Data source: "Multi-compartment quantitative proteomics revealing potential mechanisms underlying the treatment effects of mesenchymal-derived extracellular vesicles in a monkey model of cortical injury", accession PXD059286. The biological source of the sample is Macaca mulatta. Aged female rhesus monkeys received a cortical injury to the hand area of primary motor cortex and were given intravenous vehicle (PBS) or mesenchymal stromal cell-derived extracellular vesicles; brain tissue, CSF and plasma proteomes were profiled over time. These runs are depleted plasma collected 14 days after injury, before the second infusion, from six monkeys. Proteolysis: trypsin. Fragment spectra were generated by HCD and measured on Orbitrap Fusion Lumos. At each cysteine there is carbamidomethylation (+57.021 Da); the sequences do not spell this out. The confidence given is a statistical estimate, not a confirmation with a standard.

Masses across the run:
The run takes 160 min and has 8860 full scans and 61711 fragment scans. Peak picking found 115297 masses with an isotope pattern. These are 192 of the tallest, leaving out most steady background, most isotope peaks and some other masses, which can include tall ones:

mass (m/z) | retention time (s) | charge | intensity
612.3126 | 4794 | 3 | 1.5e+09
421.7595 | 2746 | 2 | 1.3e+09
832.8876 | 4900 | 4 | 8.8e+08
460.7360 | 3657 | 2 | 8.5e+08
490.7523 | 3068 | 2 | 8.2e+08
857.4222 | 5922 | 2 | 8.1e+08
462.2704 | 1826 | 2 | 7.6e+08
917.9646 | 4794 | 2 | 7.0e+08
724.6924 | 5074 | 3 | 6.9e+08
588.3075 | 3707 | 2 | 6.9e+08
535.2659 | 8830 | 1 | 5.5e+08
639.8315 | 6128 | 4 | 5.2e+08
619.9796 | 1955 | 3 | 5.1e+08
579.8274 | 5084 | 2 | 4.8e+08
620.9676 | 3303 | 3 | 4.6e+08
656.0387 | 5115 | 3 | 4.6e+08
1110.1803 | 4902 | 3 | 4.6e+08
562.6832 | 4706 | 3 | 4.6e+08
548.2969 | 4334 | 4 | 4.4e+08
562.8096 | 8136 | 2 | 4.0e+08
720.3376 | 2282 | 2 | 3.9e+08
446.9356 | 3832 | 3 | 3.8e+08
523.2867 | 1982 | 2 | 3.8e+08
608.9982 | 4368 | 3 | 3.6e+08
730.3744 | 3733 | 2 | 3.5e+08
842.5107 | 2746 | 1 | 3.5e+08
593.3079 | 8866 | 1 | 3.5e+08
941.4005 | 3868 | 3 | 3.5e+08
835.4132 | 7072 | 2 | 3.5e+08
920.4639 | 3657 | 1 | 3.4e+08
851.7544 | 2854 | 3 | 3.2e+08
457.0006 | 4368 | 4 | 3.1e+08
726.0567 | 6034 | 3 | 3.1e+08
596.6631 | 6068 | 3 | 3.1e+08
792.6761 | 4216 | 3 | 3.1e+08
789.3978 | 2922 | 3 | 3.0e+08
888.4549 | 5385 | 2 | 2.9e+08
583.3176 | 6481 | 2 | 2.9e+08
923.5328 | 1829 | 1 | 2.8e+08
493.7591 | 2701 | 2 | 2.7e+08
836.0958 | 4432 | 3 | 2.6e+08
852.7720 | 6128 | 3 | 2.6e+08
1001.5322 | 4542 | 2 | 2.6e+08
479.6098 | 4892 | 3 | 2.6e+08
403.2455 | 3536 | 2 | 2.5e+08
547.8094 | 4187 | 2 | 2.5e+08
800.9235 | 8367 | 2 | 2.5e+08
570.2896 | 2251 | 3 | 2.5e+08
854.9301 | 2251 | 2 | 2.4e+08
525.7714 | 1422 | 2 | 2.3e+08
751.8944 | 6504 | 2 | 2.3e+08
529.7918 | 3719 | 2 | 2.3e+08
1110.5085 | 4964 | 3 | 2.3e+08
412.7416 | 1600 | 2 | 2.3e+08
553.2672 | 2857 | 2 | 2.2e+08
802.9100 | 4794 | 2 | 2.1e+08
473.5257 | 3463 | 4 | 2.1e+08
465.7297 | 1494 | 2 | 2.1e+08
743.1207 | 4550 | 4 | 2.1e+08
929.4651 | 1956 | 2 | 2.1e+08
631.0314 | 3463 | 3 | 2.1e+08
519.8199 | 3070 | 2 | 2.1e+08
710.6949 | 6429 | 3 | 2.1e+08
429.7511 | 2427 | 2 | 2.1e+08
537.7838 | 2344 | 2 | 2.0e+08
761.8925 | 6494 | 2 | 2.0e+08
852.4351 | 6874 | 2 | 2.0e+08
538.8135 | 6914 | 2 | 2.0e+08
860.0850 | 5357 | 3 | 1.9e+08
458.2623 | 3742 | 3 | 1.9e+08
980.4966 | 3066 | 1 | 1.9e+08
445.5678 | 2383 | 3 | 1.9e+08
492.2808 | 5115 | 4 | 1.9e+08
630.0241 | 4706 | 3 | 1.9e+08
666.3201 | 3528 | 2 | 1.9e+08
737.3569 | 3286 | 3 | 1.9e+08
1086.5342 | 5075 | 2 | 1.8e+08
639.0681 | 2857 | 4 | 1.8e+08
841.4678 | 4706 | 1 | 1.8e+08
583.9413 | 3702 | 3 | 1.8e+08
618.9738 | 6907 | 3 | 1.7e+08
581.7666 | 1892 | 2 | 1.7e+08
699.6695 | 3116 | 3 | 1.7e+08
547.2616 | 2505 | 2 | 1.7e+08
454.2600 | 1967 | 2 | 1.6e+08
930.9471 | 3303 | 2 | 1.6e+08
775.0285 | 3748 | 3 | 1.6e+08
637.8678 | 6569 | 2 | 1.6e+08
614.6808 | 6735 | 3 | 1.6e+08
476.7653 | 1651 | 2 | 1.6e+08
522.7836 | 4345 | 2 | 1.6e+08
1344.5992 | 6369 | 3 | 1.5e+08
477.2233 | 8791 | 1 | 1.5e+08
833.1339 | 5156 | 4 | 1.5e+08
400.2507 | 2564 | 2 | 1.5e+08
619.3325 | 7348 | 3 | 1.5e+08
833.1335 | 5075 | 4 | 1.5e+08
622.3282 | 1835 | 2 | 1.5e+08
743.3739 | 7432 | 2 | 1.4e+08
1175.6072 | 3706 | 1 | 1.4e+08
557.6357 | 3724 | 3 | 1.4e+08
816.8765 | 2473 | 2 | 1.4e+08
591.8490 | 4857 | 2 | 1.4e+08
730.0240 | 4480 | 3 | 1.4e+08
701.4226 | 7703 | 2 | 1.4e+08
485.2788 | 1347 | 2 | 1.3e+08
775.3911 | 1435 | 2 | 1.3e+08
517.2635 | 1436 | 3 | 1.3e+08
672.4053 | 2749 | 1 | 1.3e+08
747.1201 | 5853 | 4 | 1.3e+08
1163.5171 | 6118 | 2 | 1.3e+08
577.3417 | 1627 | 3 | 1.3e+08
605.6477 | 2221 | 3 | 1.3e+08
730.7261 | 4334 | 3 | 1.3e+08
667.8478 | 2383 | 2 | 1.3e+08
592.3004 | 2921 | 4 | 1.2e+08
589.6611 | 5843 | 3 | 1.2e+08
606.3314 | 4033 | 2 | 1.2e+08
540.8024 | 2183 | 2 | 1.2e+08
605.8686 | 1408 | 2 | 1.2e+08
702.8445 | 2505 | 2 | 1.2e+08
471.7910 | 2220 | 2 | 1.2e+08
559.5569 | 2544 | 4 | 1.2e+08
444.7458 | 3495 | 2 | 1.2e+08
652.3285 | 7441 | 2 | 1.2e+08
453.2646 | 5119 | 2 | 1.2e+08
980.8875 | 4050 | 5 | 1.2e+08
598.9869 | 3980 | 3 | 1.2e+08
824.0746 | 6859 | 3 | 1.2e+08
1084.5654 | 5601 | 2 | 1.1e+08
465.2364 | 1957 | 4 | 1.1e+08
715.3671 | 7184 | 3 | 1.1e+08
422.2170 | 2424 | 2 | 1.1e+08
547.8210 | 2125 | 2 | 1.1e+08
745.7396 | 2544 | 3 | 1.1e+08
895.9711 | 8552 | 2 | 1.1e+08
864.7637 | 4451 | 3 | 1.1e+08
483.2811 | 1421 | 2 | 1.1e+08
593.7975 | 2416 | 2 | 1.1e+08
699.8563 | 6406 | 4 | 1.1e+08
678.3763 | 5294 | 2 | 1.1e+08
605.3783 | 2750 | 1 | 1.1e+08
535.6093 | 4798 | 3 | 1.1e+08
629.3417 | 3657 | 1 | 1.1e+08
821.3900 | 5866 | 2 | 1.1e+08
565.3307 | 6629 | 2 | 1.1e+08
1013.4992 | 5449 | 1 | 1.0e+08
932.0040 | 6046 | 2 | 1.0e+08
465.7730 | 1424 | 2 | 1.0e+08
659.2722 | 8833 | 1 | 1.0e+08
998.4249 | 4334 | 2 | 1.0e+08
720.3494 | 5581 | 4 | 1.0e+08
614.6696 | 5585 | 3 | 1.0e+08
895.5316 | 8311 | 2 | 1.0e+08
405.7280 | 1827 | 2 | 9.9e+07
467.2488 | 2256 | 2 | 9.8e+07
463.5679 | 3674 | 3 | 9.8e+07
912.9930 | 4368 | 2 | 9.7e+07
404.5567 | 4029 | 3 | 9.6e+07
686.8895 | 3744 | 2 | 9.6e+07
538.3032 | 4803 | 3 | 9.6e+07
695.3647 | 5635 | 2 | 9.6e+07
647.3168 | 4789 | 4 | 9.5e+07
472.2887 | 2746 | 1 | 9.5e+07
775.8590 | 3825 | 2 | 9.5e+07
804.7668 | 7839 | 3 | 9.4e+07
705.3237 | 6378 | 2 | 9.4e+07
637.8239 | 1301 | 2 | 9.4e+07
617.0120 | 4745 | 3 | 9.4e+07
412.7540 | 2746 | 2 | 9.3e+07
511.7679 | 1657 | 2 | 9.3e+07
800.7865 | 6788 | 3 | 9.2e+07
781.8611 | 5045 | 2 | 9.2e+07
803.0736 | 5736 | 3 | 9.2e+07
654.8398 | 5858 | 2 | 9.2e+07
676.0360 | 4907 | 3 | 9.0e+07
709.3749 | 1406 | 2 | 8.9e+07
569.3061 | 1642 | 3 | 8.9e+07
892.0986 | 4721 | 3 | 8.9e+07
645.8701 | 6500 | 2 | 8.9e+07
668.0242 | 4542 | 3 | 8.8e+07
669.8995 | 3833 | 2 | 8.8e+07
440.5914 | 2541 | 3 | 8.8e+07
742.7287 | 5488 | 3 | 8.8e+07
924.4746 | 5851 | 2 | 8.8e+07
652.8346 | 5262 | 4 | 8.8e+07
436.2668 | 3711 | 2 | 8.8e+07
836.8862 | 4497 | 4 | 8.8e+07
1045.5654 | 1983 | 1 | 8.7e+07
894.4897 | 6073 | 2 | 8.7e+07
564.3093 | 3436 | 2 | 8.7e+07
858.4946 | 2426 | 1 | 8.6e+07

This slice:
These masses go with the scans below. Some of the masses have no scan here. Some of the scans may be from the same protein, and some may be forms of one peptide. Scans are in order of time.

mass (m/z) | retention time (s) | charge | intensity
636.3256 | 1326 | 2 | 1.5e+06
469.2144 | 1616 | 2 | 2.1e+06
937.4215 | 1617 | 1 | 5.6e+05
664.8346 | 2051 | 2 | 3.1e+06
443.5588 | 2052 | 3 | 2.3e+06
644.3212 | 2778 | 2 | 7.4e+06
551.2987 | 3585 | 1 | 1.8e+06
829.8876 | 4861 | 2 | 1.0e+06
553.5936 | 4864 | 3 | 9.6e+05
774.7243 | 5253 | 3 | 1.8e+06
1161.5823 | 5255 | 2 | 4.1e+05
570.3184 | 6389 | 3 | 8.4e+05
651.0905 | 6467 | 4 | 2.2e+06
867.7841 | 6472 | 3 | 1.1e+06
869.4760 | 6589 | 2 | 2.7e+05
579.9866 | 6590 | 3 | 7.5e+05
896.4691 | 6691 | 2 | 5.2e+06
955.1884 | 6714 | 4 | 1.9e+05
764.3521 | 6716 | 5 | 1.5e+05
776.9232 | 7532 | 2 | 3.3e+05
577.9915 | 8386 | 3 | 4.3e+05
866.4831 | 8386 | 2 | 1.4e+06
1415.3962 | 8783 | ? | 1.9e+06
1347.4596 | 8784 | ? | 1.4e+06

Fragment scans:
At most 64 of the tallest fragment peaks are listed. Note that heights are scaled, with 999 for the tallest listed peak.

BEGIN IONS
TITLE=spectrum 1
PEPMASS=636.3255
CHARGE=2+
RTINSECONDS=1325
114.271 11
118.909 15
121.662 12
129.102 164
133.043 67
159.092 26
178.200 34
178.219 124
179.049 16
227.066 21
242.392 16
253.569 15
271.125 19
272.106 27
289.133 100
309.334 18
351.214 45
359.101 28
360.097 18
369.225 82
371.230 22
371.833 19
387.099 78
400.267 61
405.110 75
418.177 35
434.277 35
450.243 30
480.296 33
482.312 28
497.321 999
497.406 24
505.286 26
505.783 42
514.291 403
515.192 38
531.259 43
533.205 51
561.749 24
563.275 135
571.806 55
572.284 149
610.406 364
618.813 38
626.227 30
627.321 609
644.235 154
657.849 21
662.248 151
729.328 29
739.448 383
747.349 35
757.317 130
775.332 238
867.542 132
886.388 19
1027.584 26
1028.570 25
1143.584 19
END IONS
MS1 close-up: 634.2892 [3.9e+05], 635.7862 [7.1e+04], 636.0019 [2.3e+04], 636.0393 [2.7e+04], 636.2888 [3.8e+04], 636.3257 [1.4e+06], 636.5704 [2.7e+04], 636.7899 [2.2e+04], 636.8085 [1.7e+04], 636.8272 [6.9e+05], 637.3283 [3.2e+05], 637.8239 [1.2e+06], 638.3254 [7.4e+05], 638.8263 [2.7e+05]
Candidate peptides:
1) LRNLIEPEQC - 55%
Source protein: Ubiquitin carboxyl-terminal hydrolase 19 (EGK_11647, G7MIN3), if the peptide is right
Annotation:
m/z 133.043: imm C(cam)
m/z 179.049: y(1)
m/z 480.296: b(4)-17
m/z 497.321: b(4)
m/z 515.192: y(4)-18
m/z 533.205: y(4)
m/z 610.406: b(5)
m/z 627.321: p-18^2+
m/z 644.235: y(5)-18
m/z 662.248: y(5)
m/z 739.448: b(6)
m/z 757.317: y(6)-18
m/z 775.332: y(6)

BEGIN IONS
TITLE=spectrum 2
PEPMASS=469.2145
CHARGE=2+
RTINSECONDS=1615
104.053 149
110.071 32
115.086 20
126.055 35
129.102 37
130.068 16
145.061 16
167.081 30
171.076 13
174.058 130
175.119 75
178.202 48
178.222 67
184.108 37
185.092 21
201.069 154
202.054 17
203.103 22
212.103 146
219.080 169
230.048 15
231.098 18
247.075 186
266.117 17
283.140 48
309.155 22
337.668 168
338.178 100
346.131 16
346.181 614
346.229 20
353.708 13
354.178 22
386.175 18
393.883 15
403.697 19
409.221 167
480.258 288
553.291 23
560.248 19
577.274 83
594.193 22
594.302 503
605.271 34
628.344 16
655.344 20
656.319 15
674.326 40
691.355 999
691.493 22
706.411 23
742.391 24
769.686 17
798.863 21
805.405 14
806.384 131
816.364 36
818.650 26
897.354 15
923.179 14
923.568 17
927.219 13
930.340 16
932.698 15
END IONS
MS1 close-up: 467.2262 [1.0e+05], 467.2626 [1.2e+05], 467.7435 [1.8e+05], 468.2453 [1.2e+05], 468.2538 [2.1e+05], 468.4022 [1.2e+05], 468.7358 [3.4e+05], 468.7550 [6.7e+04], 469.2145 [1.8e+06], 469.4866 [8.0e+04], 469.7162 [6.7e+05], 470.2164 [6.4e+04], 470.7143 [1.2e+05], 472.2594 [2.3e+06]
Candidate peptides:
1) MDPNAAYR - 99%
Source protein: Corticosteroid-binding globulin (SERPINA6, F7F6V9)
Annotation:
m/z 104.053: imm M
m/z 175.119: y(1)
m/z 184.108: internal-PN-28
m/z 212.103: internal-PN
m/z 219.080: a(2)
m/z 247.075: b(2)
m/z 283.140: internal-PNA
m/z 337.668: y(6)-17^2+
m/z 346.181: y(6)^2+
m/z 354.178: internal-PNAA
m/z 403.697: y(7)^2+
m/z 409.221: y(3)
m/z 480.258: y(4)
m/z 577.274: y(5)-17
m/z 594.302: y(5)
m/z 674.326: y(6)-17
m/z 691.355: y(6)
m/z 806.384: y(7)

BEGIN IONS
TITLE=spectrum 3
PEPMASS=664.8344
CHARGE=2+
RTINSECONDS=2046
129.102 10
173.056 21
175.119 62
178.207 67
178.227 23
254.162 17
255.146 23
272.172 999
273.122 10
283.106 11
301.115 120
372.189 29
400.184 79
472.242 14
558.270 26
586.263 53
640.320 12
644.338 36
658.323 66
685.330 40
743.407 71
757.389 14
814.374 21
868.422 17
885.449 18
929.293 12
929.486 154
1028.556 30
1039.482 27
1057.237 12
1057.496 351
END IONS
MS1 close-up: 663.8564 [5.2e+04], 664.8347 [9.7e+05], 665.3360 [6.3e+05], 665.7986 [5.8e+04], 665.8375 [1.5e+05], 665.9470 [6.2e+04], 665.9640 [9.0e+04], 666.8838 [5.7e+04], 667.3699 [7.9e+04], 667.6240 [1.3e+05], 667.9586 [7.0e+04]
Candidate peptides:
1) GDQVWVEKDPR - 99%
Source protein: Complement C1q subcomponent subunit A (ADIC, A0A3B0INW9)
Annotation:
m/z 173.056: b(2)
m/z 175.119: y(1)
m/z 254.162: y(2)-18
m/z 255.146: y(2)-17
m/z 272.172: y(2)
m/z 273.122: a(3)
m/z 283.106: b(3)-18
m/z 301.115: b(3)
m/z 372.189: a(4)
m/z 400.184: b(4)
m/z 472.242: internal-VEKD
m/z 558.270: a(5)
m/z 586.263: b(5)
m/z 644.338: y(5)
m/z 685.330: b(6)
m/z 743.407: y(6)
m/z 814.374: b(7)
m/z 929.486: y(7)
m/z 1028.556: y(8)
m/z 1039.482: b(9)-18
m/z 1057.496: b(9)

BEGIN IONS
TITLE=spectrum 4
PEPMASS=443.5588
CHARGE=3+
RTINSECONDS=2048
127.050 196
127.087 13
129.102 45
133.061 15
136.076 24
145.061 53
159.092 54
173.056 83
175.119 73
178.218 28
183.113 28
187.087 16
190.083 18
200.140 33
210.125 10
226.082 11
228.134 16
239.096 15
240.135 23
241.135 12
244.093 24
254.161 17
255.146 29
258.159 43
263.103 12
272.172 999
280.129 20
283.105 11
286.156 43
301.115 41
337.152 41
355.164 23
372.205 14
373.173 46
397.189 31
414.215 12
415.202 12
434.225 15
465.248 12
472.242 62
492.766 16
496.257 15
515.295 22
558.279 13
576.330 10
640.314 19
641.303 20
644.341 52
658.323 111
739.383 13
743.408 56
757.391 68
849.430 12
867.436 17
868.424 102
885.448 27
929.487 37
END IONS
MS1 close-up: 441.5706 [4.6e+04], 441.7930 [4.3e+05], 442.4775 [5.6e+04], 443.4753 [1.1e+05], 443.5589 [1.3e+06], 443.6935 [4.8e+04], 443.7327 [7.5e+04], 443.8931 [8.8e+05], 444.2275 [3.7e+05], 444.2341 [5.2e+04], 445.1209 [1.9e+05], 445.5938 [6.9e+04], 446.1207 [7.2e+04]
The same neutral mass as scan 3, at another charge and at about the same time. Recurring here: scan 3's b(2), b(3), y(1), y(2), y(5), y(6) and y(7).
Candidate peptides:
1) GDQVWVEKDPR - 99%
Source protein: Complement C1q subcomponent subunit A (ADIC, A0A3B0INW9)
Annotation:
m/z 145.061: a(2)
m/z 159.092: imm W
m/z 173.056: b(2)
m/z 175.119: y(1)
m/z 200.140: internal-QV-28
m/z 228.134: internal-QV
m/z 244.093: internal-DQ
m/z 254.161: y(2)-18
m/z 255.146: y(2)-17
m/z 258.159: internal-VW-28
m/z 272.172: y(2)
m/z 283.105: b(3)-18
m/z 286.156: internal-VW
m/z 301.115: b(3)
m/z 355.164: internal-EKD-18
m/z 372.205: y(6)^2+
m/z 373.173: internal-EKD
m/z 397.189: internal-WVE-18
m/z 414.215: internal-QVW
m/z 415.202: internal-WVE
m/z 465.248: y(7)^2+
m/z 472.242: internal-VEKD
m/z 515.295: y(4)
m/z 644.341: y(5)
m/z 743.408: y(6)
m/z 929.487: y(7)

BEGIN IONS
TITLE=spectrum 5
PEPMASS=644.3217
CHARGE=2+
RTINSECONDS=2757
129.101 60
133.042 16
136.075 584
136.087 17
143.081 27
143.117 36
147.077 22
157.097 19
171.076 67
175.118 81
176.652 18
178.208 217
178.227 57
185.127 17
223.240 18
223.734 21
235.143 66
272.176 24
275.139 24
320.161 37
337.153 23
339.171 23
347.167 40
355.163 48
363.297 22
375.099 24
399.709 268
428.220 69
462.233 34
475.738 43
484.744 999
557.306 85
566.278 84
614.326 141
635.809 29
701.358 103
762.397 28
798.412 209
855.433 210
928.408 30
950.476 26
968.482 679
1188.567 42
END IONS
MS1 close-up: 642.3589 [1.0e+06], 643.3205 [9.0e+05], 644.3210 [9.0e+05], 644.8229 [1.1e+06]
Candidate peptides:
1) VGYP(+15.99)GPSGPLGDR - 90%
Source protein: Complement C1q subcomponent subunit A (ADIC, A0A3B0INW9)
Annotation:
m/z 129.101: a(2)
m/z 136.075: imm Y
m/z 143.081: internal-P(+15.99)G-28
m/z 157.097: b(2)
m/z 171.076: internal-P(+15.99)G
m/z 175.118: y(1)
m/z 320.161: b(3)
m/z 347.167: y(3)
m/z 355.163: internal-P(+15.99)GPS
m/z 399.709: y(8)^2+
m/z 428.220: y(9)^2+
m/z 475.738: y(10)-18^2+
m/z 484.744: y(10)^2+
m/z 557.306: y(5)
m/z 566.278: y(11)^2+
m/z 614.326: y(6)
m/z 635.809: p-17^2+
m/z 701.358: y(7)
m/z 798.412: y(8)
m/z 855.433: y(9)
m/z 950.476: y(10)-18
m/z 968.482: y(10)
m/z 1188.567: y(12)

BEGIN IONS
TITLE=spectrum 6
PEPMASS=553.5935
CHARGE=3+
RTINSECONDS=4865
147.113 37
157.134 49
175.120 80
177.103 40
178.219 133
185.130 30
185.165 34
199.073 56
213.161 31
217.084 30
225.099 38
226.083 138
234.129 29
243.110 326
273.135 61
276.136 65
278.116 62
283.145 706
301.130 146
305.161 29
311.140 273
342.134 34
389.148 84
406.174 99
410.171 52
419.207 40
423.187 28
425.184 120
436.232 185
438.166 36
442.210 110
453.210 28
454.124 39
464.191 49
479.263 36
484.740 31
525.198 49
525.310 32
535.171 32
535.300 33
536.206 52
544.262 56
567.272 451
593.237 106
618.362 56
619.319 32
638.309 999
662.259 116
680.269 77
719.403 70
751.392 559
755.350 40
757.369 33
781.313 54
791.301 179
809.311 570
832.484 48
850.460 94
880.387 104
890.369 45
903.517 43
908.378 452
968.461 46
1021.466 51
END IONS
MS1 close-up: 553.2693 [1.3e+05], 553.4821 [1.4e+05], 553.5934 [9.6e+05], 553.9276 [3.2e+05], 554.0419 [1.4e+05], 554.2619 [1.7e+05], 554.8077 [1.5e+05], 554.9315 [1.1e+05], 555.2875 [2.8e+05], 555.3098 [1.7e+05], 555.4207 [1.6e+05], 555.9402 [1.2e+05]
Candidate peptides:
1) HYYESEVLAMNFR - 99%
Source protein: Corticosteroid-binding globulin (SERPINA6, F7F6V9)
Annotation:
m/z 157.134: internal-LA-28
m/z 175.120: y(1)
m/z 185.130: internal-LA
m/z 185.165: internal-VL-28
m/z 199.073: internal-ES-18
m/z 213.161: internal-VL
m/z 217.084: internal-ES
m/z 273.135: a(2)
m/z 301.130: b(2)
m/z 305.161: y(2)-17
m/z 419.207: y(3)-17
m/z 436.232: y(3)
m/z 464.191: b(3)
m/z 567.272: y(4)
m/z 593.237: b(4)
m/z 638.309: y(5)
m/z 662.259: b(5)-18
m/z 680.269: b(5)
m/z 751.392: y(6)
m/z 781.313: a(6)
m/z 791.301: b(6)-18
m/z 809.311: b(6)
m/z 850.460: y(7)
m/z 880.387: a(7)
m/z 890.369: b(7)-18
m/z 908.378: b(7)
m/z 1021.466: b(8)

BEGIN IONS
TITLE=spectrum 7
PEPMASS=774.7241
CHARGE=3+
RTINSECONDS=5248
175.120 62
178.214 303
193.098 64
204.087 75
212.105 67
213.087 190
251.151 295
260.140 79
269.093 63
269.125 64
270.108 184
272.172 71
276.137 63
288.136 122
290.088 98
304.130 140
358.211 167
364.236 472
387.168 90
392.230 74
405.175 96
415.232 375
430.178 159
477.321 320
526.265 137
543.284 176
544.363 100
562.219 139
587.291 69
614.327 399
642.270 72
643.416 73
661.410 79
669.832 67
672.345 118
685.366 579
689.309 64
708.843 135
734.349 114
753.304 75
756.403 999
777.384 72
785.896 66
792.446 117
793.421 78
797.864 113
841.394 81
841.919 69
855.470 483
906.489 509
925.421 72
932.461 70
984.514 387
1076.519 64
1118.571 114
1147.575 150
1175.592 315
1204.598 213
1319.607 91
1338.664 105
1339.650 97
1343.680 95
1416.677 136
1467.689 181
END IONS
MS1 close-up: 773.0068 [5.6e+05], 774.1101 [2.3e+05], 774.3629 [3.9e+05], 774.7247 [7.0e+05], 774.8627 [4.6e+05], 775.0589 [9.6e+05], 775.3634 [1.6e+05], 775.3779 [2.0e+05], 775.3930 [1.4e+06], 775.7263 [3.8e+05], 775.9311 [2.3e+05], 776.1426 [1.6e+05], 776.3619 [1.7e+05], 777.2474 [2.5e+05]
Candidate peptides:
1) IHILPSMNPDGYEVAAAQGPNK - 99%
Source protein: Carboxypeptidase N catalytic chain (CPN1, F6XVC9)
Annotation:
m/z 212.105: internal-NP
m/z 213.087: internal-PD
m/z 251.151: b(2)
m/z 269.125: internal-GPN
m/z 270.108: internal-PDG
m/z 358.211: y(3)
m/z 364.236: b(3)
m/z 415.232: y(4)
m/z 430.178: internal-PSMN
m/z 477.321: b(4)
m/z 526.265: y(5)-17
m/z 543.284: y(5)
m/z 562.219: internal-PDGYE
m/z 614.327: y(6)
m/z 661.410: b(6)
m/z 669.832: b(12)^2+
m/z 685.366: y(7)
m/z 708.843: y(14)^2+
m/z 734.349: b(13)^2+
m/z 756.403: y(8)
m/z 792.446: b(7)
m/z 855.470: y(9)
m/z 906.489: b(8)
m/z 984.514: y(10)
m/z 1118.571: b(10)
m/z 1147.575: y(11)
m/z 1175.592: b(11)
m/z 1204.598: y(12)
m/z 1338.664: b(12)
m/z 1416.677: y(14)
m/z 1467.689: b(13)

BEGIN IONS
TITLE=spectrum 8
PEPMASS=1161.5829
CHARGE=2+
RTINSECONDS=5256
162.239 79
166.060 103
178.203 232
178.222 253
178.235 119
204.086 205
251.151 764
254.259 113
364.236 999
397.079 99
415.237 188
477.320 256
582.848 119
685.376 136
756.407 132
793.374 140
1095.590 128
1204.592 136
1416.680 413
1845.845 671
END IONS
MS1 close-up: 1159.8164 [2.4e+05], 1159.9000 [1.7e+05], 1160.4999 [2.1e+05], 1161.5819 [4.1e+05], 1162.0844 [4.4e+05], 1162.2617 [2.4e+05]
The same neutral mass as scan 7, in a different charge state and at about the same time. The peaks in common include scan 7's b(2), b(3), b(4), y(4), y(7), y(8), y(12) and y(14).
Candidate peptides:
1) IHILPSMNPDGYEVAAAQGPNK - 90%
Source protein: Carboxypeptidase N catalytic chain (CPN1, F6XVC9)
Annotation:
m/z 251.151: b(2)
m/z 364.236: b(3)
m/z 415.237: y(4)
m/z 477.320: b(4)
m/z 685.376: y(7)
m/z 756.407: y(8)
m/z 1204.592: y(12)
m/z 1416.680: y(14)
m/z 1845.845: y(18)

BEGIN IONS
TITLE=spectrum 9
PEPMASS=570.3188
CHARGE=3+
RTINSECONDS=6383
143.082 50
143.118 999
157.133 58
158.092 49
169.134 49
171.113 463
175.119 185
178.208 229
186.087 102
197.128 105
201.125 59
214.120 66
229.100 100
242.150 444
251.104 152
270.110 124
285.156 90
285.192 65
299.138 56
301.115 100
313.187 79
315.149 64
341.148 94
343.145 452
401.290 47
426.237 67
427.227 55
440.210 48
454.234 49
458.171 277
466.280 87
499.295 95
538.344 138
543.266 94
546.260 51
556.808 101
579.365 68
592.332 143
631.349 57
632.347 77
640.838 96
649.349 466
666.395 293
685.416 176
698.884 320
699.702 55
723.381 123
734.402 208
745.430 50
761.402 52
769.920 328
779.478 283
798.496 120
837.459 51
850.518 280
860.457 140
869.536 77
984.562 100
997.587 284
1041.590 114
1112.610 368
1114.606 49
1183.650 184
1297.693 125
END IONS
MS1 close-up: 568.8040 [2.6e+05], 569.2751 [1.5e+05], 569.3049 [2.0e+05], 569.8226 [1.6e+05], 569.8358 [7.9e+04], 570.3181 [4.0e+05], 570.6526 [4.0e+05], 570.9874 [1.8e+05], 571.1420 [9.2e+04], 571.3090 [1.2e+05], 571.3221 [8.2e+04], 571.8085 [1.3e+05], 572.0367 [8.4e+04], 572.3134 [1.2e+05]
Candidate peptides:
1) GLAAVNADFALSLYKR - 99%
Source protein: Corticosteroid-binding globulin (SERPINA6, F7F6V9)
Annotation:
m/z 143.082: internal-AA
m/z 143.118: a(2)
m/z 158.092: y(1)-17
m/z 171.113: b(2)
m/z 175.119: y(1)
m/z 186.087: internal-NA
m/z 201.125: internal-LS
m/z 214.120: internal-VN
m/z 242.150: b(3)
m/z 285.156: internal-AVN
m/z 285.192: a(4)
m/z 301.115: internal-NAD
m/z 313.187: b(4)
m/z 466.280: y(3)
m/z 499.295: y(8)^2+
m/z 556.808: y(9)^2+
m/z 579.365: y(4)
m/z 592.332: y(10)^2+
m/z 640.838: y(11)-17^2+
m/z 649.349: y(11)^2+
m/z 666.395: y(5)
m/z 698.884: y(12)^2+
m/z 734.402: y(13)^2+
m/z 761.402: y(14)-17^2+
m/z 769.920: y(14)^2+
m/z 779.478: y(6)
m/z 850.518: y(7)
m/z 997.587: y(8)
m/z 1112.610: y(9)
m/z 1183.650: y(10)
m/z 1297.693: y(11)

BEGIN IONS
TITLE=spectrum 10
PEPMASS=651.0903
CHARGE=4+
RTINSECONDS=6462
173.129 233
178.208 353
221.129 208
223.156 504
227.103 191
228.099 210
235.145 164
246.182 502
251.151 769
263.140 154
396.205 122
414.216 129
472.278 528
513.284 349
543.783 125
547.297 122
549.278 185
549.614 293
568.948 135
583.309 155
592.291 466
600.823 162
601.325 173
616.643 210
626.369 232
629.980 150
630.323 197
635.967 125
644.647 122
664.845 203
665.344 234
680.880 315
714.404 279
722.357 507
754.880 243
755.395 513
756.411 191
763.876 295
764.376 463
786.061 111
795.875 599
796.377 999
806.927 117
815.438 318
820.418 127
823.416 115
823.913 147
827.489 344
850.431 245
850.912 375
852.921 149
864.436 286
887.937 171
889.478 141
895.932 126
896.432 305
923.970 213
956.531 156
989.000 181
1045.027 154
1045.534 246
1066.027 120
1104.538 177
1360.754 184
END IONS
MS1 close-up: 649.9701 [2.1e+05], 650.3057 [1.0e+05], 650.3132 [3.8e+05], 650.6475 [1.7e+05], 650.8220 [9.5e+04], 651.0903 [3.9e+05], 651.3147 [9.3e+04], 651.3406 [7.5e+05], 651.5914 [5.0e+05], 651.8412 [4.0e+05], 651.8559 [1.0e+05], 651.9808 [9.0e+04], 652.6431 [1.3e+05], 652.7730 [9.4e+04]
Candidate peptides: unknown

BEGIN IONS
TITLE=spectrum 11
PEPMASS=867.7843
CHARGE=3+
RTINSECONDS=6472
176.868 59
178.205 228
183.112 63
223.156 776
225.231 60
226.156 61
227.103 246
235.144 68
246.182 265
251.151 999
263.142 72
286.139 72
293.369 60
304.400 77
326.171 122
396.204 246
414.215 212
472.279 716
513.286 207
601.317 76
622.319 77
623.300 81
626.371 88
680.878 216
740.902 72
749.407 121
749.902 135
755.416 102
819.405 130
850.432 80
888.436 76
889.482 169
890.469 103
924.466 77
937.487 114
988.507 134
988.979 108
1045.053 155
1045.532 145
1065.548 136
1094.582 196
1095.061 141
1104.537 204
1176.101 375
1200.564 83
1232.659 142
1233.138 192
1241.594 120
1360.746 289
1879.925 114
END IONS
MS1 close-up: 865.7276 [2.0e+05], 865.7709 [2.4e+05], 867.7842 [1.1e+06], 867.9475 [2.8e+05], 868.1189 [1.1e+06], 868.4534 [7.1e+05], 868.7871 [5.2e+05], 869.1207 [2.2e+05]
Candidate peptides: unidentified

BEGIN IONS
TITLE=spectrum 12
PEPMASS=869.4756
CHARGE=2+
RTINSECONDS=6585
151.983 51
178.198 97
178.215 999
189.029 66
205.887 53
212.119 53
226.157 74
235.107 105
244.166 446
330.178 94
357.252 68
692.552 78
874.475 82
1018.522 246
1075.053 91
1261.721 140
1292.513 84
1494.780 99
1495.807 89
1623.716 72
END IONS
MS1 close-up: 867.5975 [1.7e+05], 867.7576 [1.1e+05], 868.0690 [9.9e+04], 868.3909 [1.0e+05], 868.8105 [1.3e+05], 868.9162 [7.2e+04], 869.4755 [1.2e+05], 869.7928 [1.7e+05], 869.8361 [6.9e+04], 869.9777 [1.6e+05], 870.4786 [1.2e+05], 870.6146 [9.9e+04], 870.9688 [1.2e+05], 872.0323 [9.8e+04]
Candidate peptides:
1) FSIEGSYQLDKILPK - 90%
Source protein: Serpin domain-containing protein (EGK_18505, G7MW29)
Annotation:
m/z 226.157: y(2)-18
m/z 235.107: b(2)
m/z 244.166: y(2)
m/z 330.178: b(3)-18
m/z 357.252: y(3)
m/z 1261.721: y(11)
m/z 1494.780: b(13)

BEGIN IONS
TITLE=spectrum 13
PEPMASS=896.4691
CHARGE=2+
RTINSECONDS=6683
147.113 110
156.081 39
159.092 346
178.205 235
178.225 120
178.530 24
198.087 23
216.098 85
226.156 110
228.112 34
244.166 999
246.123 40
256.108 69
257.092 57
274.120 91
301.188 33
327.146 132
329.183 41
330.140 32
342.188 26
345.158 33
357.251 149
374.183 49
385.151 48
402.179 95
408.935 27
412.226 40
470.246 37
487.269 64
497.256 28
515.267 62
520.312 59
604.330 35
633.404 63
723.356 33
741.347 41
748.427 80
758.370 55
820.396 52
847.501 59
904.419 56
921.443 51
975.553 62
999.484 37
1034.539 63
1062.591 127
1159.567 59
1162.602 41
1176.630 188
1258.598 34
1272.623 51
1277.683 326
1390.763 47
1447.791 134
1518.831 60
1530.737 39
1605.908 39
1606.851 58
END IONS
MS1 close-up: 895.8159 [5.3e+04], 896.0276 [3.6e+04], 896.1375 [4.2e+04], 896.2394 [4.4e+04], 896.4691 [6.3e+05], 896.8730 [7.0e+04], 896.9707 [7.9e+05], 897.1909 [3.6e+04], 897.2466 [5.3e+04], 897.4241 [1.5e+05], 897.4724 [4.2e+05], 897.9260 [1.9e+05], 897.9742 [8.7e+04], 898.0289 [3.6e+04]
Candidate peptides:
1) WSAGLTNSQVDLYIPK - 99%
Source protein: Corticosteroid-binding globulin (SERPINA6, F7F6V9)
Annotation:
m/z 147.113: y(1)
m/z 159.092: imm W
m/z 198.087: internal-TN-18
m/z 216.098: internal-TN
m/z 226.156: y(2)-18
m/z 244.166: y(2)
m/z 246.123: a(2)
m/z 256.108: b(2)-18
m/z 274.120: b(2)
m/z 327.146: b(3)-18
m/z 329.183: internal-LTN
m/z 330.140: internal-NSQ
m/z 345.158: b(3)
m/z 357.251: y(3)
m/z 374.183: a(4)
m/z 402.179: b(4)
m/z 487.269: a(5)
m/z 497.256: b(5)-18
m/z 515.267: b(5)
m/z 520.312: y(4)
m/z 633.404: y(5)
m/z 748.427: y(6)
m/z 847.501: y(7)
m/z 975.553: y(8)
m/z 1062.591: y(9)
m/z 1176.630: y(10)
m/z 1272.623: b(12)
m/z 1277.683: y(11)
m/z 1390.763: y(12)
m/z 1447.791: y(13)
m/z 1518.831: y(14)

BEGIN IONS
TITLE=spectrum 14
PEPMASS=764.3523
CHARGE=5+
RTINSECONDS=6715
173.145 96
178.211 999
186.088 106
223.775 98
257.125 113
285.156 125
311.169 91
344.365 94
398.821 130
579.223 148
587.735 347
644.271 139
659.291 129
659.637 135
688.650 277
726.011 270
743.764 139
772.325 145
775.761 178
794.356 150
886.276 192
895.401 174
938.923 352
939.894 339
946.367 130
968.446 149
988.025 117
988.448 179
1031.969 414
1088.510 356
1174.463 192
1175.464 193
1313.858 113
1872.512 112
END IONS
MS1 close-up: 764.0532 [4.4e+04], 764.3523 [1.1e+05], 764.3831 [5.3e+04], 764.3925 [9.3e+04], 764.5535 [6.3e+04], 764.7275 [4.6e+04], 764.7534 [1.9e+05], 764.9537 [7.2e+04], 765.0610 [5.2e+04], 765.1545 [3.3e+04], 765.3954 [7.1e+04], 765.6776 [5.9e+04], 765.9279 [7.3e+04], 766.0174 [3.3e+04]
Candidate peptides:
1) GMVHDENYNNLANAVISVSGINHDVTSGDHGDYFR - 90%
Source protein: Carboxypeptidase N catalytic chain (CPN1, F6XVC9)
Annotation:
m/z 186.088: internal-AN
m/z 257.125: internal-ANA
m/z 285.156: internal-NAV
m/z 579.223: b(10)-17^2+
m/z 587.735: b(10)^2+
m/z 644.271: b(11)^2+
m/z 659.291: y(18)^3+
m/z 726.011: y(20)^3+
m/z 772.325: b(14)^2+
m/z 794.356: y(6)
m/z 895.401: y(16)^2+
m/z 938.923: y(17)^2+
m/z 946.367: b(8)
m/z 988.448: y(18)^2+
m/z 1031.969: y(19)^2+
m/z 1088.510: y(20)^2+
m/z 1174.463: b(10)
m/z 1175.464: b(10) isotope

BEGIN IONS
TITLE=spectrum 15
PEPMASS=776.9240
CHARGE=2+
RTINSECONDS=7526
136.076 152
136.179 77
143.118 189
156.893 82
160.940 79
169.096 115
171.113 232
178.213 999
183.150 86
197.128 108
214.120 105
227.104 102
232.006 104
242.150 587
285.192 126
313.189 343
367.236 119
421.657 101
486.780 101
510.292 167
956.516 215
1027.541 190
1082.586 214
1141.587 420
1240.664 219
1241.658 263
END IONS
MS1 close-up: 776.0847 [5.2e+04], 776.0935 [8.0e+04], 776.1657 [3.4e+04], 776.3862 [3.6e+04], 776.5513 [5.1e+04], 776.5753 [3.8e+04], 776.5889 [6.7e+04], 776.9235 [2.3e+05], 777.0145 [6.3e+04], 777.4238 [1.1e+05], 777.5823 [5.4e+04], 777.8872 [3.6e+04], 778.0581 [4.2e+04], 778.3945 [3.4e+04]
Relative to scan 9, this peptide measures about 156.10 Da lighter. Recurring here: that scan's b(2), b(3) and b(4). Moved by the same mass: scan 9's y(5) to 510.292 (y(4) here), y(9) to 956.516 (y(8) here), y(10) to 1027.541 (y(9) here), y(11) to 1141.587 (y(10) here).
Candidate peptides:
1) GLAAVNADFALSLYK - 99%
Source protein: Corticosteroid-binding globulin (SERPINA6, F7F6V9)
Annotation:
m/z 136.076: imm Y
m/z 143.118: a(2)
m/z 171.113: b(2)
m/z 214.120: internal-VN
m/z 242.150: b(3)
m/z 285.192: a(4)
m/z 313.189: b(4)
m/z 510.292: y(4)
m/z 956.516: y(8)
m/z 1027.541: y(9)
m/z 1141.587: y(10)
m/z 1240.664: y(11)
m/z 1241.658: y(11) isotope

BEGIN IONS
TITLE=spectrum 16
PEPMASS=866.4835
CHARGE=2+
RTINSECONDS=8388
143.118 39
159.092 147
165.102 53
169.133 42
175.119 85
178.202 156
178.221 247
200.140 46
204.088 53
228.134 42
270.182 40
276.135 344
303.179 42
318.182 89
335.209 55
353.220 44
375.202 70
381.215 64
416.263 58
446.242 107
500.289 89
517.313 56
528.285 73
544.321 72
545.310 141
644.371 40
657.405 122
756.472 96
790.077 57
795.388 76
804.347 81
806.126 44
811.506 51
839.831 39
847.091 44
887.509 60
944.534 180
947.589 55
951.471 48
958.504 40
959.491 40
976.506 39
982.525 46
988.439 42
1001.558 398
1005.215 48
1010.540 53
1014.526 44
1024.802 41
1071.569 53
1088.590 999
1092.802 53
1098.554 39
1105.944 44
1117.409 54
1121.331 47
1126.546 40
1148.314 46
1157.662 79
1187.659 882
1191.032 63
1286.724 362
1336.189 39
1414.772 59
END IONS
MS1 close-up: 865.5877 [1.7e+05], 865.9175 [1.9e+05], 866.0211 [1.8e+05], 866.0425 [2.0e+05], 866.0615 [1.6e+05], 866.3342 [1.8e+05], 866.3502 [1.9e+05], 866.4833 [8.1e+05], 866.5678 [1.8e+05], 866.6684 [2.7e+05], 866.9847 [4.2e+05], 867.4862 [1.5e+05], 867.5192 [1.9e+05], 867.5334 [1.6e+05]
Candidate peptides:
1) GLFQVVSGGMVLQLQR - 99%
Source protein: Complement C1q subcomponent subunit A (ADIC, A0A3B0INW9)
Annotation:
m/z 143.118: a(2)
m/z 175.119: y(1)
m/z 200.140: internal-QV-28
m/z 228.134: internal-QV
m/z 276.135: internal-FQ
m/z 303.179: y(2)
m/z 318.182: b(3)
m/z 375.202: internal-FQV
m/z 416.263: y(3)
m/z 446.242: b(4)
m/z 517.313: a(5)
m/z 528.285: b(5)-17
m/z 544.321: y(4)
m/z 545.310: b(5)
m/z 644.371: b(6)
m/z 657.405: y(5)
m/z 756.472: y(6)
m/z 887.509: y(7)
m/z 944.534: y(8)
m/z 976.506: b(10)
m/z 1001.558: y(9)
m/z 1071.569: y(10)-17
m/z 1088.590: y(10)
m/z 1187.659: y(11)
m/z 1286.724: y(12)
m/z 1414.772: y(13)

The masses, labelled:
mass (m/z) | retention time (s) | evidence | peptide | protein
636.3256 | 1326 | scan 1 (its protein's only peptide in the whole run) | LRNLIEPEQC (uncertain) | Ubiquitin carboxyl-terminal hydrolase 19 (G7MIN3), if the peptide is right (rests on one peptide)
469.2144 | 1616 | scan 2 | MDPNAAYR | SERPINA6
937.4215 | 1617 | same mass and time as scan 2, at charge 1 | MDPNAAYR | SERPINA6
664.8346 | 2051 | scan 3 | GDQVWVEKDPR | ADIC
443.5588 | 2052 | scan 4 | GDQVWVEKDPR | ADIC
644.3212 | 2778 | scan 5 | VGYP(+15.99)GPSGPLGDR | ADIC
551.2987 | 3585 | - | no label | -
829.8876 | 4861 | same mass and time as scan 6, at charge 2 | HYYESEVLAMNFR | SERPINA6
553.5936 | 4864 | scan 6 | HYYESEVLAMNFR | SERPINA6
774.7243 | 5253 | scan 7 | IHILPSMNPDGYEVAAAQGPNK | CPN1
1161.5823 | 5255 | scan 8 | IHILPSMNPDGYEVAAAQGPNK | CPN1
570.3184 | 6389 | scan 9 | GLAAVNADFALSLYKR | SERPINA6
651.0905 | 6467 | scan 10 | no label | -
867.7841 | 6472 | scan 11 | no label | -
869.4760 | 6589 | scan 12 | FSIEGSYQLDKILPK | Serpin domain-containing protein (G7MW29)
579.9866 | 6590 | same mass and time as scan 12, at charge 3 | FSIEGSYQLDKILPK | Serpin domain-containing protein (G7MW29)
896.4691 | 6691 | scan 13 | WSAGLTNSQVDLYIPK | SERPINA6
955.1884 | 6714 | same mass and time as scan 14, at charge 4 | GMVHDENYNNLANAVISVSGINHDVTSGDHGDYFR | CPN1
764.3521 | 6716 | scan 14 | GMVHDENYNNLANAVISVSGINHDVTSGDHGDYFR | CPN1
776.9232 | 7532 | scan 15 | GLAAVNADFALSLYK | SERPINA6
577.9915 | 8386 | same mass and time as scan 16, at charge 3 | GLFQVVSGGMVLQLQR | ADIC
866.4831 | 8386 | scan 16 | GLFQVVSGGMVLQLQR | ADIC
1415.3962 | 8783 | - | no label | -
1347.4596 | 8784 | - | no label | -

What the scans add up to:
- Scans 2, 6, 9, 13 and 15: 5 peptides of Corticosteroid-binding globulin (SERPINA6, F7F6V9). These scans cover residues 23-30, 38-53, 149-161 and 287-302 of its 404 residues.
- Scans 3, 4, 5 and 16: 3 peptides of Complement C1q subcomponent subunit A (ADIC, A0A3B0INW9). These scans cover residues 82-94 and 196-222 of its 245 residues.
- Scans 7, 8 and 14: 2 peptides of Carboxypeptidase N catalytic chain (CPN1, F6XVC9). These scans cover residues 123-144 and 344-378 of its 459 residues.